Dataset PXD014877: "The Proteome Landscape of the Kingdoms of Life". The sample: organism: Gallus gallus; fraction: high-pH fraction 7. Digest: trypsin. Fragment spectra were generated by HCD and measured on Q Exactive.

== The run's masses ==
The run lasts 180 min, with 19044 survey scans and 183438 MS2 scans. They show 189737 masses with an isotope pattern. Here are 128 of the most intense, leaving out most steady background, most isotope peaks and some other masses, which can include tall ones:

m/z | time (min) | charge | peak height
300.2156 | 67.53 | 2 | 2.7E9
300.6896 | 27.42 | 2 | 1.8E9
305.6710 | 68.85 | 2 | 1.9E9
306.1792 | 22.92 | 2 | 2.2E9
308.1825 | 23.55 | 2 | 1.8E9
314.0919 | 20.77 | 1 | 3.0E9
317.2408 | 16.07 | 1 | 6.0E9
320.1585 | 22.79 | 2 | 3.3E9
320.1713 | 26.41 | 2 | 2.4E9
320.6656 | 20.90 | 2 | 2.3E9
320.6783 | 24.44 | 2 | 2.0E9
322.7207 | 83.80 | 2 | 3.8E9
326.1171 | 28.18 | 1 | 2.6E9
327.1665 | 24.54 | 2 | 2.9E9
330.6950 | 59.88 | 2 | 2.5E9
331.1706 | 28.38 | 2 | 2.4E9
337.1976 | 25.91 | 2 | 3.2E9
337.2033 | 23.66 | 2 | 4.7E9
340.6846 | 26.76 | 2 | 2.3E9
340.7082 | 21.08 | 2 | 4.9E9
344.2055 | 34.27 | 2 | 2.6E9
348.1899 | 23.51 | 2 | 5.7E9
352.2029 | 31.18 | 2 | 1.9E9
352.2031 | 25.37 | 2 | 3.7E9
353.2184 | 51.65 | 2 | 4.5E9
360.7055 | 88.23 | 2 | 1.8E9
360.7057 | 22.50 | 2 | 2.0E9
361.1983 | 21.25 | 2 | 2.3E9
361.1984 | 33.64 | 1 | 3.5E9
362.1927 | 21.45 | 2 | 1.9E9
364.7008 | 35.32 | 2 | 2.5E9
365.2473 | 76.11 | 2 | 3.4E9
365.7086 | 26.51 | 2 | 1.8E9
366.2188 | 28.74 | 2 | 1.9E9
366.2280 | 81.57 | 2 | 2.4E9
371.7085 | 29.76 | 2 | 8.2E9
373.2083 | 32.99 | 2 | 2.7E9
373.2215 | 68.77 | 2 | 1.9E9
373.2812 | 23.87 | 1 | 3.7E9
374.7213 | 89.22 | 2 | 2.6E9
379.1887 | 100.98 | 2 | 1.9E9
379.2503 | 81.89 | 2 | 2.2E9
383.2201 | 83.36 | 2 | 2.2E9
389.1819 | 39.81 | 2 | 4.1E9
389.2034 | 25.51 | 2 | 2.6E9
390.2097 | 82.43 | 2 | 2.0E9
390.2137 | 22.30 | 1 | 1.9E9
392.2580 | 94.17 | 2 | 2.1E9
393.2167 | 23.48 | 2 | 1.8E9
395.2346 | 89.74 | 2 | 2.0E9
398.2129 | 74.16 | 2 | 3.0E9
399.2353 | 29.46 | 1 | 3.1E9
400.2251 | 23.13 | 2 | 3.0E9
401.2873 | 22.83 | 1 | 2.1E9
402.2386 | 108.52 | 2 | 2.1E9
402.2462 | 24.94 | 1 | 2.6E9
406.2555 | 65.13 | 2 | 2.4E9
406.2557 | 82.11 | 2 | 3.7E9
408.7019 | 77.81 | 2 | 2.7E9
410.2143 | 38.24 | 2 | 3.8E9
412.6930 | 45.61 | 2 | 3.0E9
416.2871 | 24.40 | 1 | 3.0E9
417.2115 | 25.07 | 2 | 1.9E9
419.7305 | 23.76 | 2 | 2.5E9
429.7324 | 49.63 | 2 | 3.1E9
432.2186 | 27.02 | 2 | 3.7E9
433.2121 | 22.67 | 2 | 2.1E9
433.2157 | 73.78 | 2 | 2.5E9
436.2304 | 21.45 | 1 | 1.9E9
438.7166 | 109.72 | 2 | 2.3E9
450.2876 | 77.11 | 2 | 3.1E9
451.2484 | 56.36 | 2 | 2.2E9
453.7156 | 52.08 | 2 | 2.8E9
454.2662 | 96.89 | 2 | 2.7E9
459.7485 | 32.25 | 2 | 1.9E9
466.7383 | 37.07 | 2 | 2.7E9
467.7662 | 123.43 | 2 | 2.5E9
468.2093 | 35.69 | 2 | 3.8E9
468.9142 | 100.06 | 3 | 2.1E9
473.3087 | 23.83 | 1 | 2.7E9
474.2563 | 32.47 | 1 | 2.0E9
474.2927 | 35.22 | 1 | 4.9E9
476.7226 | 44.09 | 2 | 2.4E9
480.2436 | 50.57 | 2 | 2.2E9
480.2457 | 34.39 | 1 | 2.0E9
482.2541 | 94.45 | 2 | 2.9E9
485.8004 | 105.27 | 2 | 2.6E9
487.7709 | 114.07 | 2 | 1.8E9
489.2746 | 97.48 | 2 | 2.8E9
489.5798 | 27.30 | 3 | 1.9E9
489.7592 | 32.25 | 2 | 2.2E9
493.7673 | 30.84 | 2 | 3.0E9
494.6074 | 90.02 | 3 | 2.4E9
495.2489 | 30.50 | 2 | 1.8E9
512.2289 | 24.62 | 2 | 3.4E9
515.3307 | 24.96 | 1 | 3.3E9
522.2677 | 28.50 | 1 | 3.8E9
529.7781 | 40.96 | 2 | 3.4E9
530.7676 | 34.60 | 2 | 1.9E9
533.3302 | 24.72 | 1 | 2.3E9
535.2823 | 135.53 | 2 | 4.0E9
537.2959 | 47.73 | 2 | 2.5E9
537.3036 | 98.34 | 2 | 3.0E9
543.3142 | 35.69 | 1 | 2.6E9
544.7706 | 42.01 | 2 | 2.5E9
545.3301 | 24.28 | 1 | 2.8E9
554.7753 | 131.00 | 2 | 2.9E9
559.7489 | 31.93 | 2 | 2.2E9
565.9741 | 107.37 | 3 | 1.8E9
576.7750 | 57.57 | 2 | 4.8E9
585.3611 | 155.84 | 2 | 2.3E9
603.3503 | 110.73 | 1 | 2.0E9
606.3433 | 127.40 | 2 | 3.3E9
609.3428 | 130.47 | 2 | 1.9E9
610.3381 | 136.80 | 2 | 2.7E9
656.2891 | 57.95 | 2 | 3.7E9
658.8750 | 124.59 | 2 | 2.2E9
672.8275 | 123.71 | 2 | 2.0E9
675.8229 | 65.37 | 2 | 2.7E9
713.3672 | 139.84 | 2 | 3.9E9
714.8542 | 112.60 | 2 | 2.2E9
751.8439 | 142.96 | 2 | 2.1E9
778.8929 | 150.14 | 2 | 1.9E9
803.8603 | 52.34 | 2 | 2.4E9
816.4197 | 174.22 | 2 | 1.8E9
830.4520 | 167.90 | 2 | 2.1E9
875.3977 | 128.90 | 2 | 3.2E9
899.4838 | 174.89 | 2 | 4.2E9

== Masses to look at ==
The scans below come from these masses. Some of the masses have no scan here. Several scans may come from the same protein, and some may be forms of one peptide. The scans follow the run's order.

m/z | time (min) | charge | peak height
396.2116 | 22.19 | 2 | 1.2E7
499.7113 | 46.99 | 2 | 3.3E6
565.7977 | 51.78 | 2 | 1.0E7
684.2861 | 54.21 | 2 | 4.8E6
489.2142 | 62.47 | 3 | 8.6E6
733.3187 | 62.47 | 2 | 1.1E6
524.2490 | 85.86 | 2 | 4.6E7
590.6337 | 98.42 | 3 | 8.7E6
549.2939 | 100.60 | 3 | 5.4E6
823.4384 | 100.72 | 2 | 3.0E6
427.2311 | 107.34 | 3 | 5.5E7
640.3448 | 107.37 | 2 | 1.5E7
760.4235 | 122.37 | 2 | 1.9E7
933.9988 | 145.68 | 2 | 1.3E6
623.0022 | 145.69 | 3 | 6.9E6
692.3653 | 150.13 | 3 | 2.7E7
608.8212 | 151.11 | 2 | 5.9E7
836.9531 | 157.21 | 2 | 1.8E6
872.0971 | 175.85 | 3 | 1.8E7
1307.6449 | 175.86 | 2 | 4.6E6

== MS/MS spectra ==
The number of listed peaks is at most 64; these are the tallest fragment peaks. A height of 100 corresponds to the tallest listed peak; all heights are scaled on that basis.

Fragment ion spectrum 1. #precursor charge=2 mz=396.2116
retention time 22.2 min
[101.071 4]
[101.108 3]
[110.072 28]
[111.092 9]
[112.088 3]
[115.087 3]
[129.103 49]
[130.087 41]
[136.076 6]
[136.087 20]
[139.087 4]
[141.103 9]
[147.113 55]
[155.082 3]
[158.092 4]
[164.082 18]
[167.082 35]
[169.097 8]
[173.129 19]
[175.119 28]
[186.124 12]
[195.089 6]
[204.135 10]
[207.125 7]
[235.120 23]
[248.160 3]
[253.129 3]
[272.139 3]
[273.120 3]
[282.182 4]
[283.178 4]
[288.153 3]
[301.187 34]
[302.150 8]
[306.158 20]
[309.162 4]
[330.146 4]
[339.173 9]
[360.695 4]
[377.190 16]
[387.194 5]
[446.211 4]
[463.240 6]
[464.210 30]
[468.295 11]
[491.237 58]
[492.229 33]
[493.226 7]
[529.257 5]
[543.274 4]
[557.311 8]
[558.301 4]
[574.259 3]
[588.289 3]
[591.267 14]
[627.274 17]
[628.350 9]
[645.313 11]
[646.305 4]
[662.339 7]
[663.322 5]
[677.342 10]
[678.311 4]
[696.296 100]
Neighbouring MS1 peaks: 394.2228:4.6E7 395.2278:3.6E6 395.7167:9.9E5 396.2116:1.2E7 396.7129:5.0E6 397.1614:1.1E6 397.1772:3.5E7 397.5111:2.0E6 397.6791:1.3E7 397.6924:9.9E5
Assignment: (+26)-HAAANPGK 85% or another sequence or form 15%
Source protein: Heterogeneous nuclear ribonucleoprotein U (HNRNPU, A0A8V0XYP5)
Ions assigned:
- 101.11: immonium K
- 110.07: immonium H
- 129.10: y1-H2O
- 130.09: y1-NH3
- 136.09: a1
- 147.11: y1
- 155.08: int(PG)
- 164.08: b1
- 186.12: y2-H2O
- 204.14: y2
- 207.13: a2
- 235.12: b2
- 283.18: y3-H2O
- 301.19: y3
- 306.16: b3
- 377.19: b4
- 463.24: a5
- 491.24: b5
- 557.31: y6
- 588.29: b6
- 645.31: b7

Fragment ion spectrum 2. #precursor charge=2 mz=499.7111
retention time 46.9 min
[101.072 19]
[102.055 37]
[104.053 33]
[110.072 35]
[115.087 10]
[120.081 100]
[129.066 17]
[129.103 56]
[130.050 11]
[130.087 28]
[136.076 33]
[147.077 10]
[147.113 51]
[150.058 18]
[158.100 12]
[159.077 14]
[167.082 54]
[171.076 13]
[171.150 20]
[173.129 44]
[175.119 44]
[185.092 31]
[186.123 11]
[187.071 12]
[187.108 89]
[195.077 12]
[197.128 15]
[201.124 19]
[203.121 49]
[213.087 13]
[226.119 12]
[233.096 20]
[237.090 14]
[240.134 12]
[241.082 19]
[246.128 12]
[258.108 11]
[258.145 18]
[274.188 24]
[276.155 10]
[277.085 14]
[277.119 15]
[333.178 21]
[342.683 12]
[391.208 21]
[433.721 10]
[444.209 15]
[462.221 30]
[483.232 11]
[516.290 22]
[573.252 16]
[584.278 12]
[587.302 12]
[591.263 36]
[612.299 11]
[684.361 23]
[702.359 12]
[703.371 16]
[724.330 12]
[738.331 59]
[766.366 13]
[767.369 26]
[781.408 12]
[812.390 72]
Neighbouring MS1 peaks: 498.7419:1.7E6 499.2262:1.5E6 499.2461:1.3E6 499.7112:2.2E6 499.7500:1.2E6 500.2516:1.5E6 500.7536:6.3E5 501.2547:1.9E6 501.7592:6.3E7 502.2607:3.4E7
Assignment: EMFEEGEK 99%
Source protein: Methyltransferase 8, tRNA N3-cytidine (METTL8, A0A8V0ZJT1)
Ions assigned:
- 102.06: a1
- 104.05: immonium M
- 120.08: immonium F
- 129.10: y1-H2O
- 130.09: y1-NH3
- 147.11: y1
- 233.10: a2
- 258.15: y2-H2O
- 276.16: y2
- 333.18: y3
- 444.21: y4-H2O
- 462.22: y4
- 573.25: y5-H2O
- 591.26: y5
- 738.33: y6

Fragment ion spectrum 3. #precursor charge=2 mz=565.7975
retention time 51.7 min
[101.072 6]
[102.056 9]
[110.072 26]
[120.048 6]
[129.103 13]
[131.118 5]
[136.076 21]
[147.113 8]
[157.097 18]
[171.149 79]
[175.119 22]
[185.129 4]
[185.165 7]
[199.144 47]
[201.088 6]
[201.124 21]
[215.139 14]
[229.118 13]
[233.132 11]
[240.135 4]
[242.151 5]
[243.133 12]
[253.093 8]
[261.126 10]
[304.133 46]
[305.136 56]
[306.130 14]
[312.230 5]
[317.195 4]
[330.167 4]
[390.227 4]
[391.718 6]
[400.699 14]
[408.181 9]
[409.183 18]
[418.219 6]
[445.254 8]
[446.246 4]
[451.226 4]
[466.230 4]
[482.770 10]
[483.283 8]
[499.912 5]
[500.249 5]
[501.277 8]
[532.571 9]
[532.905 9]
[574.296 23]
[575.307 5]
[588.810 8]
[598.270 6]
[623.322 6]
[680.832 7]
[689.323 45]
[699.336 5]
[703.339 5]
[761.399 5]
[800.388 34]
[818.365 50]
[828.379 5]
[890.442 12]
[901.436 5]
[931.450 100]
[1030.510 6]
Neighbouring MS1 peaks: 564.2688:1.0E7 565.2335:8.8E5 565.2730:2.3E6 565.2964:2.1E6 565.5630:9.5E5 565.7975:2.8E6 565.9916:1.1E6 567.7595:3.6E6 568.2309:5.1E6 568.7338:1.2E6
Assignment: VVLEDEQAAR as its M+1 isotope 99%
Source protein: Glucosylceramidase (LOC107050229, A0A8V1A6F4)
Ions assigned:
- 101.07: immonium Q
- 102.06: immonium E
- 171.15: a2
- 175.12: y1
- 199.14: b2
- 215.14: int(LE-CO)
- 243.13: int(LE)
- 312.23: b3
- 317.20: y3
- 445.25: y4
- 466.23: y8++
- 574.30: y5
- 689.32: y6
- 818.37: y7
- 931.45: y8
- 1030.51: y9

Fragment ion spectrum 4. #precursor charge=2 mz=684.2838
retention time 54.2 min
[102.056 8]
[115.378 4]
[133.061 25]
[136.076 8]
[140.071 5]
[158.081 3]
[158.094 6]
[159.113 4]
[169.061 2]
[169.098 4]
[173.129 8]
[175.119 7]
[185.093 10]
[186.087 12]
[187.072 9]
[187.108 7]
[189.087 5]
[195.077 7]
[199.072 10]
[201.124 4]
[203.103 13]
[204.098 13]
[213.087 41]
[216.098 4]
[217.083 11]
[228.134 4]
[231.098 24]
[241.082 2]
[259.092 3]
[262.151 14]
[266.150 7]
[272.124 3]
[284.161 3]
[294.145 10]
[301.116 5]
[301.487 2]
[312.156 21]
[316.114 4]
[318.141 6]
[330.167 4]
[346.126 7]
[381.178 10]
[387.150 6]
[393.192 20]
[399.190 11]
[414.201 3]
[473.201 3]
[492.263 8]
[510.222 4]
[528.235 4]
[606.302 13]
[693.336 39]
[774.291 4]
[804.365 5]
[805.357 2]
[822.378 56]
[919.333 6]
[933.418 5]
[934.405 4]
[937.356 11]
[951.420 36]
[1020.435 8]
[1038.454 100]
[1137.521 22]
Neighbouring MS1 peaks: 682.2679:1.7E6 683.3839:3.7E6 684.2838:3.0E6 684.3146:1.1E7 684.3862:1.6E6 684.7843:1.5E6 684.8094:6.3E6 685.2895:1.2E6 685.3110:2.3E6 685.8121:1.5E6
Assignment: AGSQEEDGYINAN 90%
Source protein: protein-tyrosine-phosphatase (PTPN7, A0A1D5PFJ3)
Ions assigned:
- 102.06: immonium E
- 133.06: y1
- 136.08: immonium Y
- 186.09: y2-H2O
- 187.07: y2-NH3
- 204.10: y2
- 216.10: b3
- 301.12: y3-NH3
- 318.14: y3
- 414.20: y4-NH3
- 473.20: b5
- 774.29: b8
- 937.36: b9

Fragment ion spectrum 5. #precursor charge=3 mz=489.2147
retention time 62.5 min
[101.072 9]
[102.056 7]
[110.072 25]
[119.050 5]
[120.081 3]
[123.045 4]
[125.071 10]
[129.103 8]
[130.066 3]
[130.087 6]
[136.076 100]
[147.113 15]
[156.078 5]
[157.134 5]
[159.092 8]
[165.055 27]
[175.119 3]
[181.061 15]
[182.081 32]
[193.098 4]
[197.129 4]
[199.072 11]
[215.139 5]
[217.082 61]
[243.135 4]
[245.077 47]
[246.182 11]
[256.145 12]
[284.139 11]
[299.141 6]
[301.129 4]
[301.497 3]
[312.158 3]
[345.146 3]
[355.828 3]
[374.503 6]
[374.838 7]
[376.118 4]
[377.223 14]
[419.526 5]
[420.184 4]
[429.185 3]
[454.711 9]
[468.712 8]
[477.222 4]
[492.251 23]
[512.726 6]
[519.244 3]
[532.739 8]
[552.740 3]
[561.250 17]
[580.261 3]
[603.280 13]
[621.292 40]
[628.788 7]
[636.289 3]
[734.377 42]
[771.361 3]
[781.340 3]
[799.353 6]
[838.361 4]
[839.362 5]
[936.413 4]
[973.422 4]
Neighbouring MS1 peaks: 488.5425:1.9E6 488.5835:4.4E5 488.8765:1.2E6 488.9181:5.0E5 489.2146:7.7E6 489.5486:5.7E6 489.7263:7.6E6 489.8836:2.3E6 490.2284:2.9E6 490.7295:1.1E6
Assignment: PWSQHYHQGYY 99%
Source protein: Heterogeneous nuclear ribonucleoprotein U (HNRNPU, A0A8V0XYP5)
Ions assigned:
- 101.07: immonium Q
- 110.07: immonium H
- 136.08: immonium Y
- 159.09: immonium W
- 182.08: y1
- 256.15: a2
- 284.14: b2
- 345.15: y2
- 468.71: b7++
- 532.74: b8++
- 552.74: b9-NH3++
- 561.25: b9++
- 636.29: b5
- 771.36: a6
- 781.34: b6-H2O
- 799.35: b6
- 936.41: b7

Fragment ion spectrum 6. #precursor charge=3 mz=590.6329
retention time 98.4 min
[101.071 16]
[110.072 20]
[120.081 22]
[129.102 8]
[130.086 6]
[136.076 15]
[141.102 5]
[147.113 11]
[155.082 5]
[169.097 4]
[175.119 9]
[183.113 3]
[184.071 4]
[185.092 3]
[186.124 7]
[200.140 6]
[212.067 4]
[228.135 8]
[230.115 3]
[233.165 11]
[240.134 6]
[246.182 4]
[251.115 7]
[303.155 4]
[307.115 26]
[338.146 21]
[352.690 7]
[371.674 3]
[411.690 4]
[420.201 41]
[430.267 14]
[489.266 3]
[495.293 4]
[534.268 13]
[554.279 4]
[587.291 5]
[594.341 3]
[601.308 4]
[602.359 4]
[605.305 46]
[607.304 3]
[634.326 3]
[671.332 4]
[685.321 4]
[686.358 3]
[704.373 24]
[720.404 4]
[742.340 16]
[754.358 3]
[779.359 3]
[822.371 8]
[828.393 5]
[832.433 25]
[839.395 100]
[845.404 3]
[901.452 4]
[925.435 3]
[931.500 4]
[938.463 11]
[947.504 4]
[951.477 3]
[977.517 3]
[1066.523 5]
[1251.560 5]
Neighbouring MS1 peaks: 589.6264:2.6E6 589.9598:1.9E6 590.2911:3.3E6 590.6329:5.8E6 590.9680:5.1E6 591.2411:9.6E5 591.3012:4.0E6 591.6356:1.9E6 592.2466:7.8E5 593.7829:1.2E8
Assignment: (ac)-AHSPVAVQVPGMQNHR 99%
Source protein: Serine/threonine-protein kinase 26 (STK26, Q5ZMA7)
Ions assigned:
- 101.07: immonium Q
- 110.07: immonium H
- 155.08: int(PG)
- 175.12: y1
- 185.09: int(SP)
- 200.14: int(VQ-CO)
- 228.14: int(VQ)
- 251.12: b2
- 303.16: b6++
- 338.15: b3
- 352.69: b7++
- 371.67: y6++
- 411.69: y7-NH3++
- 420.20: y7++
- 495.29: int(PVAVQ)
- 534.27: b5
- 554.28: y4
- 587.29: b6-H2O
- 605.31: b6
- 685.32: y5
- 686.36: b7-H2O
- 704.37: b7
- 742.34: y6
- 822.37: y7-NH3
- 832.43: b8
- 839.40: y7
- 931.50: b9
- 938.46: y8
- 1066.52: y9

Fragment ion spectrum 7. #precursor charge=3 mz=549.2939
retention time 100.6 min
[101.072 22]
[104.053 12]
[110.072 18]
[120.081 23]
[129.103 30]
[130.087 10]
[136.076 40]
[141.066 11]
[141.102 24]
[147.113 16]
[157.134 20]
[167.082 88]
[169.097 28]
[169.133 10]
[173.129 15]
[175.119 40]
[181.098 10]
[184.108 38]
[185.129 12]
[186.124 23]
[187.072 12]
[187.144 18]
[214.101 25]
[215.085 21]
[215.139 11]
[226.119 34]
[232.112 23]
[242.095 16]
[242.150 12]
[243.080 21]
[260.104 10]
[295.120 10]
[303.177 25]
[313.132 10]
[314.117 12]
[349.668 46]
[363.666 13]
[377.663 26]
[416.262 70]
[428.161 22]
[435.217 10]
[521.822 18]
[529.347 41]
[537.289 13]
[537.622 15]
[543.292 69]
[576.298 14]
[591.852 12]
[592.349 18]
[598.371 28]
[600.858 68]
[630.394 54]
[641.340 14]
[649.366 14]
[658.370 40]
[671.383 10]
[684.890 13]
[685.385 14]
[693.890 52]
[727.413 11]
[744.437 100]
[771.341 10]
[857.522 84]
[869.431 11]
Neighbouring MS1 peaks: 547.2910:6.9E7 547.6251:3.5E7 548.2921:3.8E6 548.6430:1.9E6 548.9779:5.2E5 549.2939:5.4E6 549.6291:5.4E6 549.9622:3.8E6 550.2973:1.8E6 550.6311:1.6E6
Assignment: QMADTGK(cam)LNTLLQR 70% or another sequence or form 30%
Source protein: Heterogeneous nuclear ribonucleoprotein U (HNRNPU, A0A8V0XYP5), if the peptide is right
Ions assigned:
- 101.07: a1
- 104.05: immonium M
- 175.12: y1
- 187.07: int(AD)
- 187.14: int(TL-CO)
- 215.14: int(TL)
- 232.11: a2
- 242.10: b2-H2O
- 242.15: int(LQ)
- 243.08: b2-NH3
- 260.10: b2
- 303.18: y2
- 313.13: b3-H2O
- 314.12: b3-NH3
- 416.26: y3
- 428.16: b4-H2O
- 521.82: y8++
- 529.35: y4
- 543.29: precursor-H2O+++
- 591.85: y10-H2O++
- 592.35: y10-NH3++
- 600.86: y10++
- 630.39: y5
- 649.37: y11-H2O++
- 658.37: y11++
- 684.89: y12-H2O++
- 693.89: y12++
- 727.41: y6-NH3
- 744.44: y6
- 771.34: b7-H2O
- 857.52: y7

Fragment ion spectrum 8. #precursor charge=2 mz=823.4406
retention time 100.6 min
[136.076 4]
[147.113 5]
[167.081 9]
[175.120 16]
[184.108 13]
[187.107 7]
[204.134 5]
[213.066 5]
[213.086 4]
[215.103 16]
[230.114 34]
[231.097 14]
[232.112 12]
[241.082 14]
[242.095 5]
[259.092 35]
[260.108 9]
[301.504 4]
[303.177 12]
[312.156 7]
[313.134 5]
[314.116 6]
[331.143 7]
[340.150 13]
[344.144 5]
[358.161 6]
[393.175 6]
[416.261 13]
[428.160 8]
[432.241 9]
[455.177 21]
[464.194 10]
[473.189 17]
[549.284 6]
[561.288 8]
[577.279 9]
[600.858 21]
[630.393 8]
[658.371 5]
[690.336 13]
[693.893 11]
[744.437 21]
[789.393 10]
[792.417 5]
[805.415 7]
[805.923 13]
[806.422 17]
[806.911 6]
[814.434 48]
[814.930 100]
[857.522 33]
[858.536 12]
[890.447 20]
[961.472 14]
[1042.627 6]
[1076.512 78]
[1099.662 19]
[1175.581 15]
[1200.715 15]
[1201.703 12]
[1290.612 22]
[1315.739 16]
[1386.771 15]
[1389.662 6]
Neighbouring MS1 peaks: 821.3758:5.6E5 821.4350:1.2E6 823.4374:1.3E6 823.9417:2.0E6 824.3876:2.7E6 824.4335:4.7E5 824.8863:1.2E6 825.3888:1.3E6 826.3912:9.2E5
Assignment: QMADTGK(cam)LNTLLQR 90%
Source protein: Heterogeneous nuclear ribonucleoprotein U (HNRNPU, A0A8V0XYP5)
Ions assigned:
- 175.12: y1
- 232.11: a2
- 242.10: b2-H2O
- 260.11: b2
- 303.18: y2
- 313.13: b3-H2O
- 314.12: b3-NH3
- 331.14: b3
- 416.26: y3
- 428.16: b4-H2O
- 600.86: y10++
- 630.39: y5
- 658.37: y11++
- 693.89: y12++
- 744.44: y6
- 814.43: precursor-H2O++
- 814.93: precursor-NH3++
- 857.52: y7
- 1042.63: y8
- 1099.66: y9
- 1200.72: y10
- 1315.74: y11
- 1386.77: y12

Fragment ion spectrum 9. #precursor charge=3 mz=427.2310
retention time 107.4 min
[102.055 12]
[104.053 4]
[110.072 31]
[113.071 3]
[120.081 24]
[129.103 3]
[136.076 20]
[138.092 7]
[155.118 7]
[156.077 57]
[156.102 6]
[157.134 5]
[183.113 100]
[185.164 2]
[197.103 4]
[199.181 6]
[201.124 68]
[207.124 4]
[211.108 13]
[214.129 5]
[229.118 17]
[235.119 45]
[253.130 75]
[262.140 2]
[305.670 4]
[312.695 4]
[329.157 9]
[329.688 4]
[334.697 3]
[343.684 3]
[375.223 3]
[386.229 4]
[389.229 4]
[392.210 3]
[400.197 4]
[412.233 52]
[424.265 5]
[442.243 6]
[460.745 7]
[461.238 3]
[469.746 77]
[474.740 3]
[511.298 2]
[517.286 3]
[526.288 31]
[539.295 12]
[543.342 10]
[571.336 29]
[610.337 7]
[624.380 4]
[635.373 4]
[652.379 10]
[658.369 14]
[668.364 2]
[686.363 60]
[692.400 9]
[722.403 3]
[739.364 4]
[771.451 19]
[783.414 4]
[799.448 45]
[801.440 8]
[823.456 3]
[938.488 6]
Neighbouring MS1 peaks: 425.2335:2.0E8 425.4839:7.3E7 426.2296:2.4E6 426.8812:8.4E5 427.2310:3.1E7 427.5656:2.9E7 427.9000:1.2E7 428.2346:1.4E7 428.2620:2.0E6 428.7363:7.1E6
Assignment: EVLDGRPLFPH 99%
Source protein: Heterogeneous nuclear ribonucleoprotein U (HNRNPU, A0A8V0XYP5)
Ions assigned:
- 102.06: a1
- 110.07: immonium H
- 120.08: immonium F
- 156.08: y1
- 201.12: a2
- 211.11: b2-H2O
- 214.13: int(GR)
- 229.12: b2
- 235.12: y2-H2O
- 253.13: y2
- 305.67: y5++
- 329.16: int(DGR)
- 400.20: y3
- 412.23: y7++
- 424.27: int(GRPL)
- 442.24: int(LDGR)
- 460.75: y8-H2O++
- 461.24: y8-NH3++
- 469.75: y8++
- 517.29: y9-H2O++
- 526.29: y9++
- 610.34: y5
- 823.46: y7
- 938.49: y8

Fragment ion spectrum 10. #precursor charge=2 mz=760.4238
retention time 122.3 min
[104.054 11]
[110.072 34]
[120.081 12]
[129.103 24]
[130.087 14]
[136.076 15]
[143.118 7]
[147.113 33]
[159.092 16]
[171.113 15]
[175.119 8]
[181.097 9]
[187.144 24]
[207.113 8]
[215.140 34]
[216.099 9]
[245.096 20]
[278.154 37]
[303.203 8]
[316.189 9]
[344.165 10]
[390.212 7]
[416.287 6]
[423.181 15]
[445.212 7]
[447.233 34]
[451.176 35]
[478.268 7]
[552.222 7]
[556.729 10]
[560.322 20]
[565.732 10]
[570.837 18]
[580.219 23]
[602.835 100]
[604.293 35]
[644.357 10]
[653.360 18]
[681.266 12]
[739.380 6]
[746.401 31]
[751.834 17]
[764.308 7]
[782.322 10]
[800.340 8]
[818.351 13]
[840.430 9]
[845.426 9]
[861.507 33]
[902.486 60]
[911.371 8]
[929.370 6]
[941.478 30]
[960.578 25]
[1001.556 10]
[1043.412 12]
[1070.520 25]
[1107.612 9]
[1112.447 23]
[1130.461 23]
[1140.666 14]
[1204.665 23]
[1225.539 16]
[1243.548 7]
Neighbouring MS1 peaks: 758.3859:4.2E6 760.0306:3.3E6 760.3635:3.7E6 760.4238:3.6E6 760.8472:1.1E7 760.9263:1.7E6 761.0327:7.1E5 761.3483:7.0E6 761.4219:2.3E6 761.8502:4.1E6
Assignment: TLTPM(ox)VTGTSVLGVK 99%
Source protein: Proteasome subunit beta (PSMB4, A0A8V1ABH8)
Ions assigned:
- 104.05: immonium M
- 129.10: y1-H2O
- 130.09: y1-NH3
- 147.11: y1
- 187.14: a2
- 215.14: b2
- 303.20: y3
- 316.19: b3
- 344.17: int(PM(ox)V)
- 416.29: y4
- 445.21: int(TPM(ox)V)
- 570.84: y12-CH4SO++
- 602.84: y12++
- 644.36: y13-H2O++
- 653.36: y13++
- 861.51: y9
- 960.58: y10
- 1107.61: y11
- 1140.67: y12-CH4SO
- 1204.67: y12

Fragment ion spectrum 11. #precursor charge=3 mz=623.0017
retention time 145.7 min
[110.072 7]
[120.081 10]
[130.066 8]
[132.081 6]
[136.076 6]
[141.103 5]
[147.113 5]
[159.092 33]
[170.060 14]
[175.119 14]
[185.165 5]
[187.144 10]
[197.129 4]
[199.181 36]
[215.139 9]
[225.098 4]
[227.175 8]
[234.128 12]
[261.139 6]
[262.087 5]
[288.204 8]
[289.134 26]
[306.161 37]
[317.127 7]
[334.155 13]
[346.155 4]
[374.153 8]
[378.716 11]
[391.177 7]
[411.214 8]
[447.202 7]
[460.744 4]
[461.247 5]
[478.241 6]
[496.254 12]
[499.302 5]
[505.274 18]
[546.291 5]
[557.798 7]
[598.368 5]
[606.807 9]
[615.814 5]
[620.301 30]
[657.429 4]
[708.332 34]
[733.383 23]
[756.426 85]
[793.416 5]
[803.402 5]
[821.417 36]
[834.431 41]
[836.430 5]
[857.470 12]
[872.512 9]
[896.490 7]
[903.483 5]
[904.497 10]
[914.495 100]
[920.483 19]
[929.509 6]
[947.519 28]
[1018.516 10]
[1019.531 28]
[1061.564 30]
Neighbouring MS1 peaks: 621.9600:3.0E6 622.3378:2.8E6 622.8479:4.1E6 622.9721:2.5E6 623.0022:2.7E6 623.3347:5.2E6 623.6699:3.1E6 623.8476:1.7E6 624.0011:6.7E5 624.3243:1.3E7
Assignment: HSLSAPDLVLTLDTTQR 99%
Source protein: Glucosylceramidase (LOC107050229, A0A8V1A6F4)
Ions assigned:
- 110.07: immonium H
- 175.12: y1
- 225.10: b2
- 411.21: b8++
- 460.74: b9++
- 478.24: b5-H2O
- 496.25: b5
- 505.27: y4
- 620.30: y5
- 708.33: b7
- 733.38: y6
- 793.42: a8
- 803.40: b8-H2O
- 821.42: b8
- 834.43: y7
- 920.48: b9
- 929.51: y8-H2O
- 947.52: y8

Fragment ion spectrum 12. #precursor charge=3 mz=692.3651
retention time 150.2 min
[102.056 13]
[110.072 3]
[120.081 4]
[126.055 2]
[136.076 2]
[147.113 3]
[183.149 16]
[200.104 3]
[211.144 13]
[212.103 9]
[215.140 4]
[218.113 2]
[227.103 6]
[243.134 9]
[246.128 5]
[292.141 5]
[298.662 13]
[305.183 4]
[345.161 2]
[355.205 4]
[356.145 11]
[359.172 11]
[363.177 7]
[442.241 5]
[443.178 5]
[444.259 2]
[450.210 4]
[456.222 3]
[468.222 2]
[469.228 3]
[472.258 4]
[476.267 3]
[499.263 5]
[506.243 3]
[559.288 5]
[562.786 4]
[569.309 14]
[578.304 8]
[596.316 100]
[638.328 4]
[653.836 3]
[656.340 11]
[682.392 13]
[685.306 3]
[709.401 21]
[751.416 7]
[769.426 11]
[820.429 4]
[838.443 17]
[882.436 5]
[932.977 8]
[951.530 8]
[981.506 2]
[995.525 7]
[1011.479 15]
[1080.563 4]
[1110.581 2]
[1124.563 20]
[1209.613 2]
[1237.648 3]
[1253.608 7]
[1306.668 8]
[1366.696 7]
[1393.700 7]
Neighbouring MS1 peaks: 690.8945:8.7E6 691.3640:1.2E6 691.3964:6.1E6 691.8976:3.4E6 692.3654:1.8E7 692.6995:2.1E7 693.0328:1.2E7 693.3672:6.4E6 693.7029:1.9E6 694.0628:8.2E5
Assignment: IPPNFISPEELEIPGHASK 99%
Source protein: protein-tyrosine-phosphatase (PTPN7, A0A1D5PFJ3)
Ions assigned:
- 102.06: immonium E
- 110.07: immonium H
- 120.08: immonium F
- 147.11: y1
- 183.15: a2
- 211.14: b2
- 212.10: int(PN)
- 215.14: int(EL-CO)
- 227.10: int(PE)
- 243.13: int(EL)
- 292.14: int(PGH)
- 298.66: y6++
- 305.18: y3
- 355.21: y7++
- 356.15: int(PEE)
- 359.17: int(PNF)
- 363.18: int(PGHA)
- 442.24: y4
- 443.18: int(SPEE)
- 450.21: int(PGHAS)
- 456.22: int(PPNF)
- 469.23: int(PEEL)
- 472.26: int(PNFI)
- 476.27: y9++
- 499.26: y5
- 559.29: int(PNFIS)
- 569.31: b5
- 578.30: y6-H2O
- 596.32: y6
- 653.84: y12++
- 656.34: int(PPNFIS)
- 682.39: b6
- 709.40: y7
- 751.42: b7-H2O
- 769.43: b7
- 820.43: y8-H2O
- 838.44: y8
- 932.98: y17++
- 951.53: y9
- 981.51: y18++
- 995.53: b9
- 1080.56: y10
- 1124.56: b10
- 1209.61: y11
- 1237.65: b11
- 1306.67: y12
- 1366.70: b12
- 1393.70: y13

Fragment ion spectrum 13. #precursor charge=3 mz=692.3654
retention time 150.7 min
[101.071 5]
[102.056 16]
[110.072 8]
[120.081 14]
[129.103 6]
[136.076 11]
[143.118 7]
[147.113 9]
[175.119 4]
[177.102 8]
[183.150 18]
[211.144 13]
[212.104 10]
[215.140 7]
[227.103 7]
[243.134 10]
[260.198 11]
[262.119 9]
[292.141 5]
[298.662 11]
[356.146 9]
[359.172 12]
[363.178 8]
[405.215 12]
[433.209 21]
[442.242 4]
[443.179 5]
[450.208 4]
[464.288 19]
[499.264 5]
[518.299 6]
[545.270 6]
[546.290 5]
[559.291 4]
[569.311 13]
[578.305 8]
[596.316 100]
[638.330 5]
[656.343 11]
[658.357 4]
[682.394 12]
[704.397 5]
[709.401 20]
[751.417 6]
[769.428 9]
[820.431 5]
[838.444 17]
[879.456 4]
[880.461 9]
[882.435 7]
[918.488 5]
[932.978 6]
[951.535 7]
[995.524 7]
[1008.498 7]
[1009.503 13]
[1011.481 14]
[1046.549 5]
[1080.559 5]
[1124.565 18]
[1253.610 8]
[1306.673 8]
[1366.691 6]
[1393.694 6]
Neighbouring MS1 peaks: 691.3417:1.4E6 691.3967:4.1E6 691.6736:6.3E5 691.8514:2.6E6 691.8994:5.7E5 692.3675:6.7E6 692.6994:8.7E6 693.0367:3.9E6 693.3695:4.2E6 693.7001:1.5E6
Same precursor as scan 12. Recurring here: scan 12's y6, y6++, y7, y8, y9, y12, y13 and y17++.
Assignment: IPPNFISPEELEIPGHASK 99%
Source protein: protein-tyrosine-phosphatase (PTPN7, A0A1D5PFJ3)
Ions assigned:
- 102.06: immonium E
- 110.07: immonium H
- 120.08: immonium F
- 129.10: y1-H2O
- 147.11: y1
- 183.15: a2
- 211.14: b2
- 212.10: int(PN)
- 215.14: int(EL-CO)
- 227.10: int(PE)
- 243.13: int(EL)
- 262.12: int(NF)
- 292.14: int(PGH)
- 298.66: y6++
- 356.15: int(PEE)
- 359.17: int(PNF)
- 363.18: int(PGHA)
- 405.22: b4-NH3
- 442.24: y4
- 443.18: int(SPEE)
- 450.21: int(PGHAS)
- 499.26: y5
- 559.29: int(PNFIS)
- 569.31: b5
- 578.31: y6-H2O
- 596.32: y6
- 656.34: int(PPNFIS)
- 682.39: b6
- 709.40: y7
- 751.42: b7-H2O
- 769.43: b7
- 820.43: y8-H2O
- 838.44: y8
- 932.98: y17++
- 951.54: y9
- 995.52: b9
- 1124.57: b10
- 1306.67: y12
- 1366.69: b12
- 1393.69: y13

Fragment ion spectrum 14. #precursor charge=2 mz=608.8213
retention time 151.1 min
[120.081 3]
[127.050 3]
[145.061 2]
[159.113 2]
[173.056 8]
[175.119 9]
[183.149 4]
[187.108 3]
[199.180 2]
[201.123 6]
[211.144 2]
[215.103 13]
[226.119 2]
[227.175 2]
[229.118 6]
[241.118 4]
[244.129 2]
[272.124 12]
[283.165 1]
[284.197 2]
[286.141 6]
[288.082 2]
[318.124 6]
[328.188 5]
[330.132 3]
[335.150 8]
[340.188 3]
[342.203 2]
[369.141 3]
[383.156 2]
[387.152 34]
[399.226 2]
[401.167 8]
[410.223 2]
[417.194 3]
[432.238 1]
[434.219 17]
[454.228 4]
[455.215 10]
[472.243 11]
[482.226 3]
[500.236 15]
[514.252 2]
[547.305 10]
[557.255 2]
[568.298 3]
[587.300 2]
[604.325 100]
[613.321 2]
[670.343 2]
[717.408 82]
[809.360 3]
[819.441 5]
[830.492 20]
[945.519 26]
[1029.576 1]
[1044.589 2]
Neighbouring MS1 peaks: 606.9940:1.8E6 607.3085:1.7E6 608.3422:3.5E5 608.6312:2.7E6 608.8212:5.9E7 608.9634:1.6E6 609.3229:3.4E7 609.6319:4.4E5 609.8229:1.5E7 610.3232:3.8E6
Assignment: GDVDILGIVC(cam)R 99%
Source protein: protein-tyrosine-phosphatase (PTPN7, A0A1D5PFJ3)
Ions assigned:
- 145.06: a2
- 173.06: b2
- 175.12: y1
- 187.11: int(DV-CO)
- 199.18: int(IL-CO)
- 201.12: int(DI-CO)
- 215.10: int(DV)
- 227.18: int(IL)
- 229.12: int(DI)
- 244.13: a3
- 272.12: b3
- 284.20: int(ILG)
- 318.12: y2-NH3
- 328.19: int(VDI)
- 330.13: int(DVD)
- 335.15: y2
- 342.20: int(DIL)
- 369.14: b4-H2O
- 387.15: b4
- 399.23: int(DILG)
- 417.19: y3-NH3
- 434.22: y3
- 472.24: a5
- 482.23: b5-H2O
- 500.24: b5
- 547.31: y4
- 587.30: y5-NH3
- 604.33: y5
- 613.32: b6
- 670.34: b7
- 717.41: y6
- 830.49: y7
- 945.52: y8
- 1044.59: y9

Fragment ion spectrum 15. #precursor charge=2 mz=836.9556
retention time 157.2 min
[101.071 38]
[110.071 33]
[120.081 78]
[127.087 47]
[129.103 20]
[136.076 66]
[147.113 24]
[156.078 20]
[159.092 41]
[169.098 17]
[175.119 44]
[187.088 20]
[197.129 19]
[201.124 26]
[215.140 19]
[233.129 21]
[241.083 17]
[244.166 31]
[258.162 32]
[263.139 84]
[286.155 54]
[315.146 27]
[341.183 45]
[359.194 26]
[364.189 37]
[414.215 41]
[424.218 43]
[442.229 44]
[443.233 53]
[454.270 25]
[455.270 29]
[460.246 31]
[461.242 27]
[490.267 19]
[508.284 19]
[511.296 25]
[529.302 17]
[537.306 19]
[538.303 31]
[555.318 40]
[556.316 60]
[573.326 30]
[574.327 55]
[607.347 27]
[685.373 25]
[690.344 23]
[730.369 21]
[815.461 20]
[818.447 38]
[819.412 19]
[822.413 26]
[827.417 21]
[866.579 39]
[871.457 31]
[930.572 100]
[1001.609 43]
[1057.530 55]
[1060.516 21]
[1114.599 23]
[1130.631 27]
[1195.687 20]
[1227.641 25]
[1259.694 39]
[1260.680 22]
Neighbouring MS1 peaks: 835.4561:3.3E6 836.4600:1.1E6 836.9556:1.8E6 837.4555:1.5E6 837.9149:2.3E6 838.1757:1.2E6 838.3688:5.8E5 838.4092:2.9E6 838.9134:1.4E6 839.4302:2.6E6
Assignment: VWQEEAPIIVM(ox)ITK 99%
Source protein: protein-tyrosine-phosphatase (PTPN7, A0A1D5PFJ3)
Ions assigned:
- 101.07: immonium Q
- 129.10: y1-H2O
- 147.11: y1
- 159.09: immonium W
- 258.16: a2
- 286.16: b2
- 414.22: b3
- 461.24: int(VM(ox)IT)
- 490.27: y4-H2O
- 508.28: y4
- 607.35: y5
- 685.37: y12-H2O++
- 866.58: y8-CH4SO
- 930.57: y8
- 1001.61: y9
- 1259.69: y11

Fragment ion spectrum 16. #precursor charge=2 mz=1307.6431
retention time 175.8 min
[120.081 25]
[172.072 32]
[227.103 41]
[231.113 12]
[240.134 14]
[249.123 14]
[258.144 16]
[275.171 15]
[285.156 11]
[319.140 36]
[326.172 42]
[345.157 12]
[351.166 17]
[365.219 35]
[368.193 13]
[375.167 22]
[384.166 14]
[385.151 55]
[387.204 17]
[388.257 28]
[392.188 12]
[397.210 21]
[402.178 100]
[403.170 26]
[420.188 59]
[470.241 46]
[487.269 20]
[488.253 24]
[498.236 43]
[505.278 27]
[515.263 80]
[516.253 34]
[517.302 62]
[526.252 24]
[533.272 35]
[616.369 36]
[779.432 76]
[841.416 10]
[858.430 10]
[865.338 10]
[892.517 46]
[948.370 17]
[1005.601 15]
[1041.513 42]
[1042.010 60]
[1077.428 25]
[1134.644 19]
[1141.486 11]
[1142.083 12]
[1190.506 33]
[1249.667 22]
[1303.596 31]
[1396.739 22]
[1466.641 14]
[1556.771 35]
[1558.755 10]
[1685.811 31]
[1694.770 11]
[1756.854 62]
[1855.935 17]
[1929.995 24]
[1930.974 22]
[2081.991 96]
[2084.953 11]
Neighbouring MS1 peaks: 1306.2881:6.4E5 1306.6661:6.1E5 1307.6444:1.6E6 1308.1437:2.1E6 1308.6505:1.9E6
Assignment: GNFTLPEVAEC(cam)FDEIIYVELQK 99%
Source protein: Heterogeneous nuclear ribonucleoprotein U (HNRNPU, A0A8V0XYP5)
Ions assigned:
- 120.08: immonium F
- 172.07: b2
- 227.10: int(PE)
- 231.11: int(FT-H2O)
- 249.12: int(FT)
- 258.14: y2-NH3
- 275.17: y2
- 319.14: b3
- 326.17: int(PEV)
- 388.26: y3
- 397.21: int(PEVA)
- 402.18: b4-H2O
- 420.19: b4
- 505.28: a5
- 515.26: b5-H2O
- 517.30: y4
- 526.25: int(PEVAE)
- 533.27: b5
- 616.37: y5
- 779.43: y6
- 841.42: b8-NH3
- 858.43: b8
- 892.52: y7
- 1005.60: y8
- 1041.51: y17++
- 1042.01: y17++ M+1
- 1134.64: y9
- 1249.67: y10
- 1396.74: y11
- 1556.77: y12
- 1685.81: y13
- 1756.85: y14
- 1855.94: y15

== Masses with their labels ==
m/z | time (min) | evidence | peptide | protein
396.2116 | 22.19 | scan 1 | (+26)-HAAANPGK | HNRNPU
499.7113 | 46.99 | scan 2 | EMFEEGEK | METTL8
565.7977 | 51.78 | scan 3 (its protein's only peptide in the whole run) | VVLEDEQAAR as its M+1 isotope | Glucosylceramidase (A0A8V1A6F4) (rests on one peptide)
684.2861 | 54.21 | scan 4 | AGSQEEDGYINAN | PTPN7
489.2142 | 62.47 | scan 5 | PWSQHYHQGYY | HNRNPU
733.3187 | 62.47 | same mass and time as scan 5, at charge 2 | PWSQHYHQGYY | HNRNPU
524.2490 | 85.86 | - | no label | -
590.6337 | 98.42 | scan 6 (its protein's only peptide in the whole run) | (ac)-AHSPVAVQVPGMQNHR | STK26 (rests on one peptide)
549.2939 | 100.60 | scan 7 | QMADTGK(cam)LNTLLQR (uncertain) | HNRNPU, if the peptide is right
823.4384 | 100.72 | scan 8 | QMADTGK(cam)LNTLLQR | HNRNPU
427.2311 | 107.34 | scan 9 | EVLDGRPLFPH | HNRNPU
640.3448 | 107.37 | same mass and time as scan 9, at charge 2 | EVLDGRPLFPH | HNRNPU
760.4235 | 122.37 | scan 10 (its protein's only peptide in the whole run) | TLTPM(ox)VTGTSVLGVK | PSMB4 (rests on one peptide)
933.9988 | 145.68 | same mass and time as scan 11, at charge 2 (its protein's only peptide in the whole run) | HSLSAPDLVLTLDTTQR | Glucosylceramidase (A0A8V1A6F4) (rests on one peptide)
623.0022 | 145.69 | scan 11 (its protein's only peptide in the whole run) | HSLSAPDLVLTLDTTQR | Glucosylceramidase (A0A8V1A6F4) (rests on one peptide)
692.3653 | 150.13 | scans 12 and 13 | IPPNFISPEELEIPGHASK | PTPN7
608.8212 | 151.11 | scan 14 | GDVDILGIVC(cam)R | PTPN7
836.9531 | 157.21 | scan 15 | VWQEEAPIIVM(ox)ITK | PTPN7
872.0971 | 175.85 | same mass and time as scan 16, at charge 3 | GNFTLPEVAEC(cam)FDEIIYVELQK | HNRNPU
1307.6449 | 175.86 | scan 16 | GNFTLPEVAEC(cam)FDEIIYVELQK | HNRNPU

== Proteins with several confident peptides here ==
- Scans 1, 5, 8, 9 and 16: 5 peptides of Heterogeneous nuclear ribonucleoprotein U (HNRNPU, A0A8V0XYP5). These scans cover residues 453-463, 533-540, 561-574, 654-675 and 832-842 of its 842 residues. Scan 7 may belong here too.
- Scans 3 and 11: 2 peptides of Glucosylceramidase (LOC107050229, A0A8V1A6F4). These scans cover residues 212-228 and 664-673 of its 868 residues.
- Scans 4, 12, 13, 14 and 15: 4 peptides of protein-tyrosine-phosphatase (PTPN7, A0A1D5PFJ3). These scans cover residues 107-125, 144-156, 186-199 and 318-328 of its 363 residues.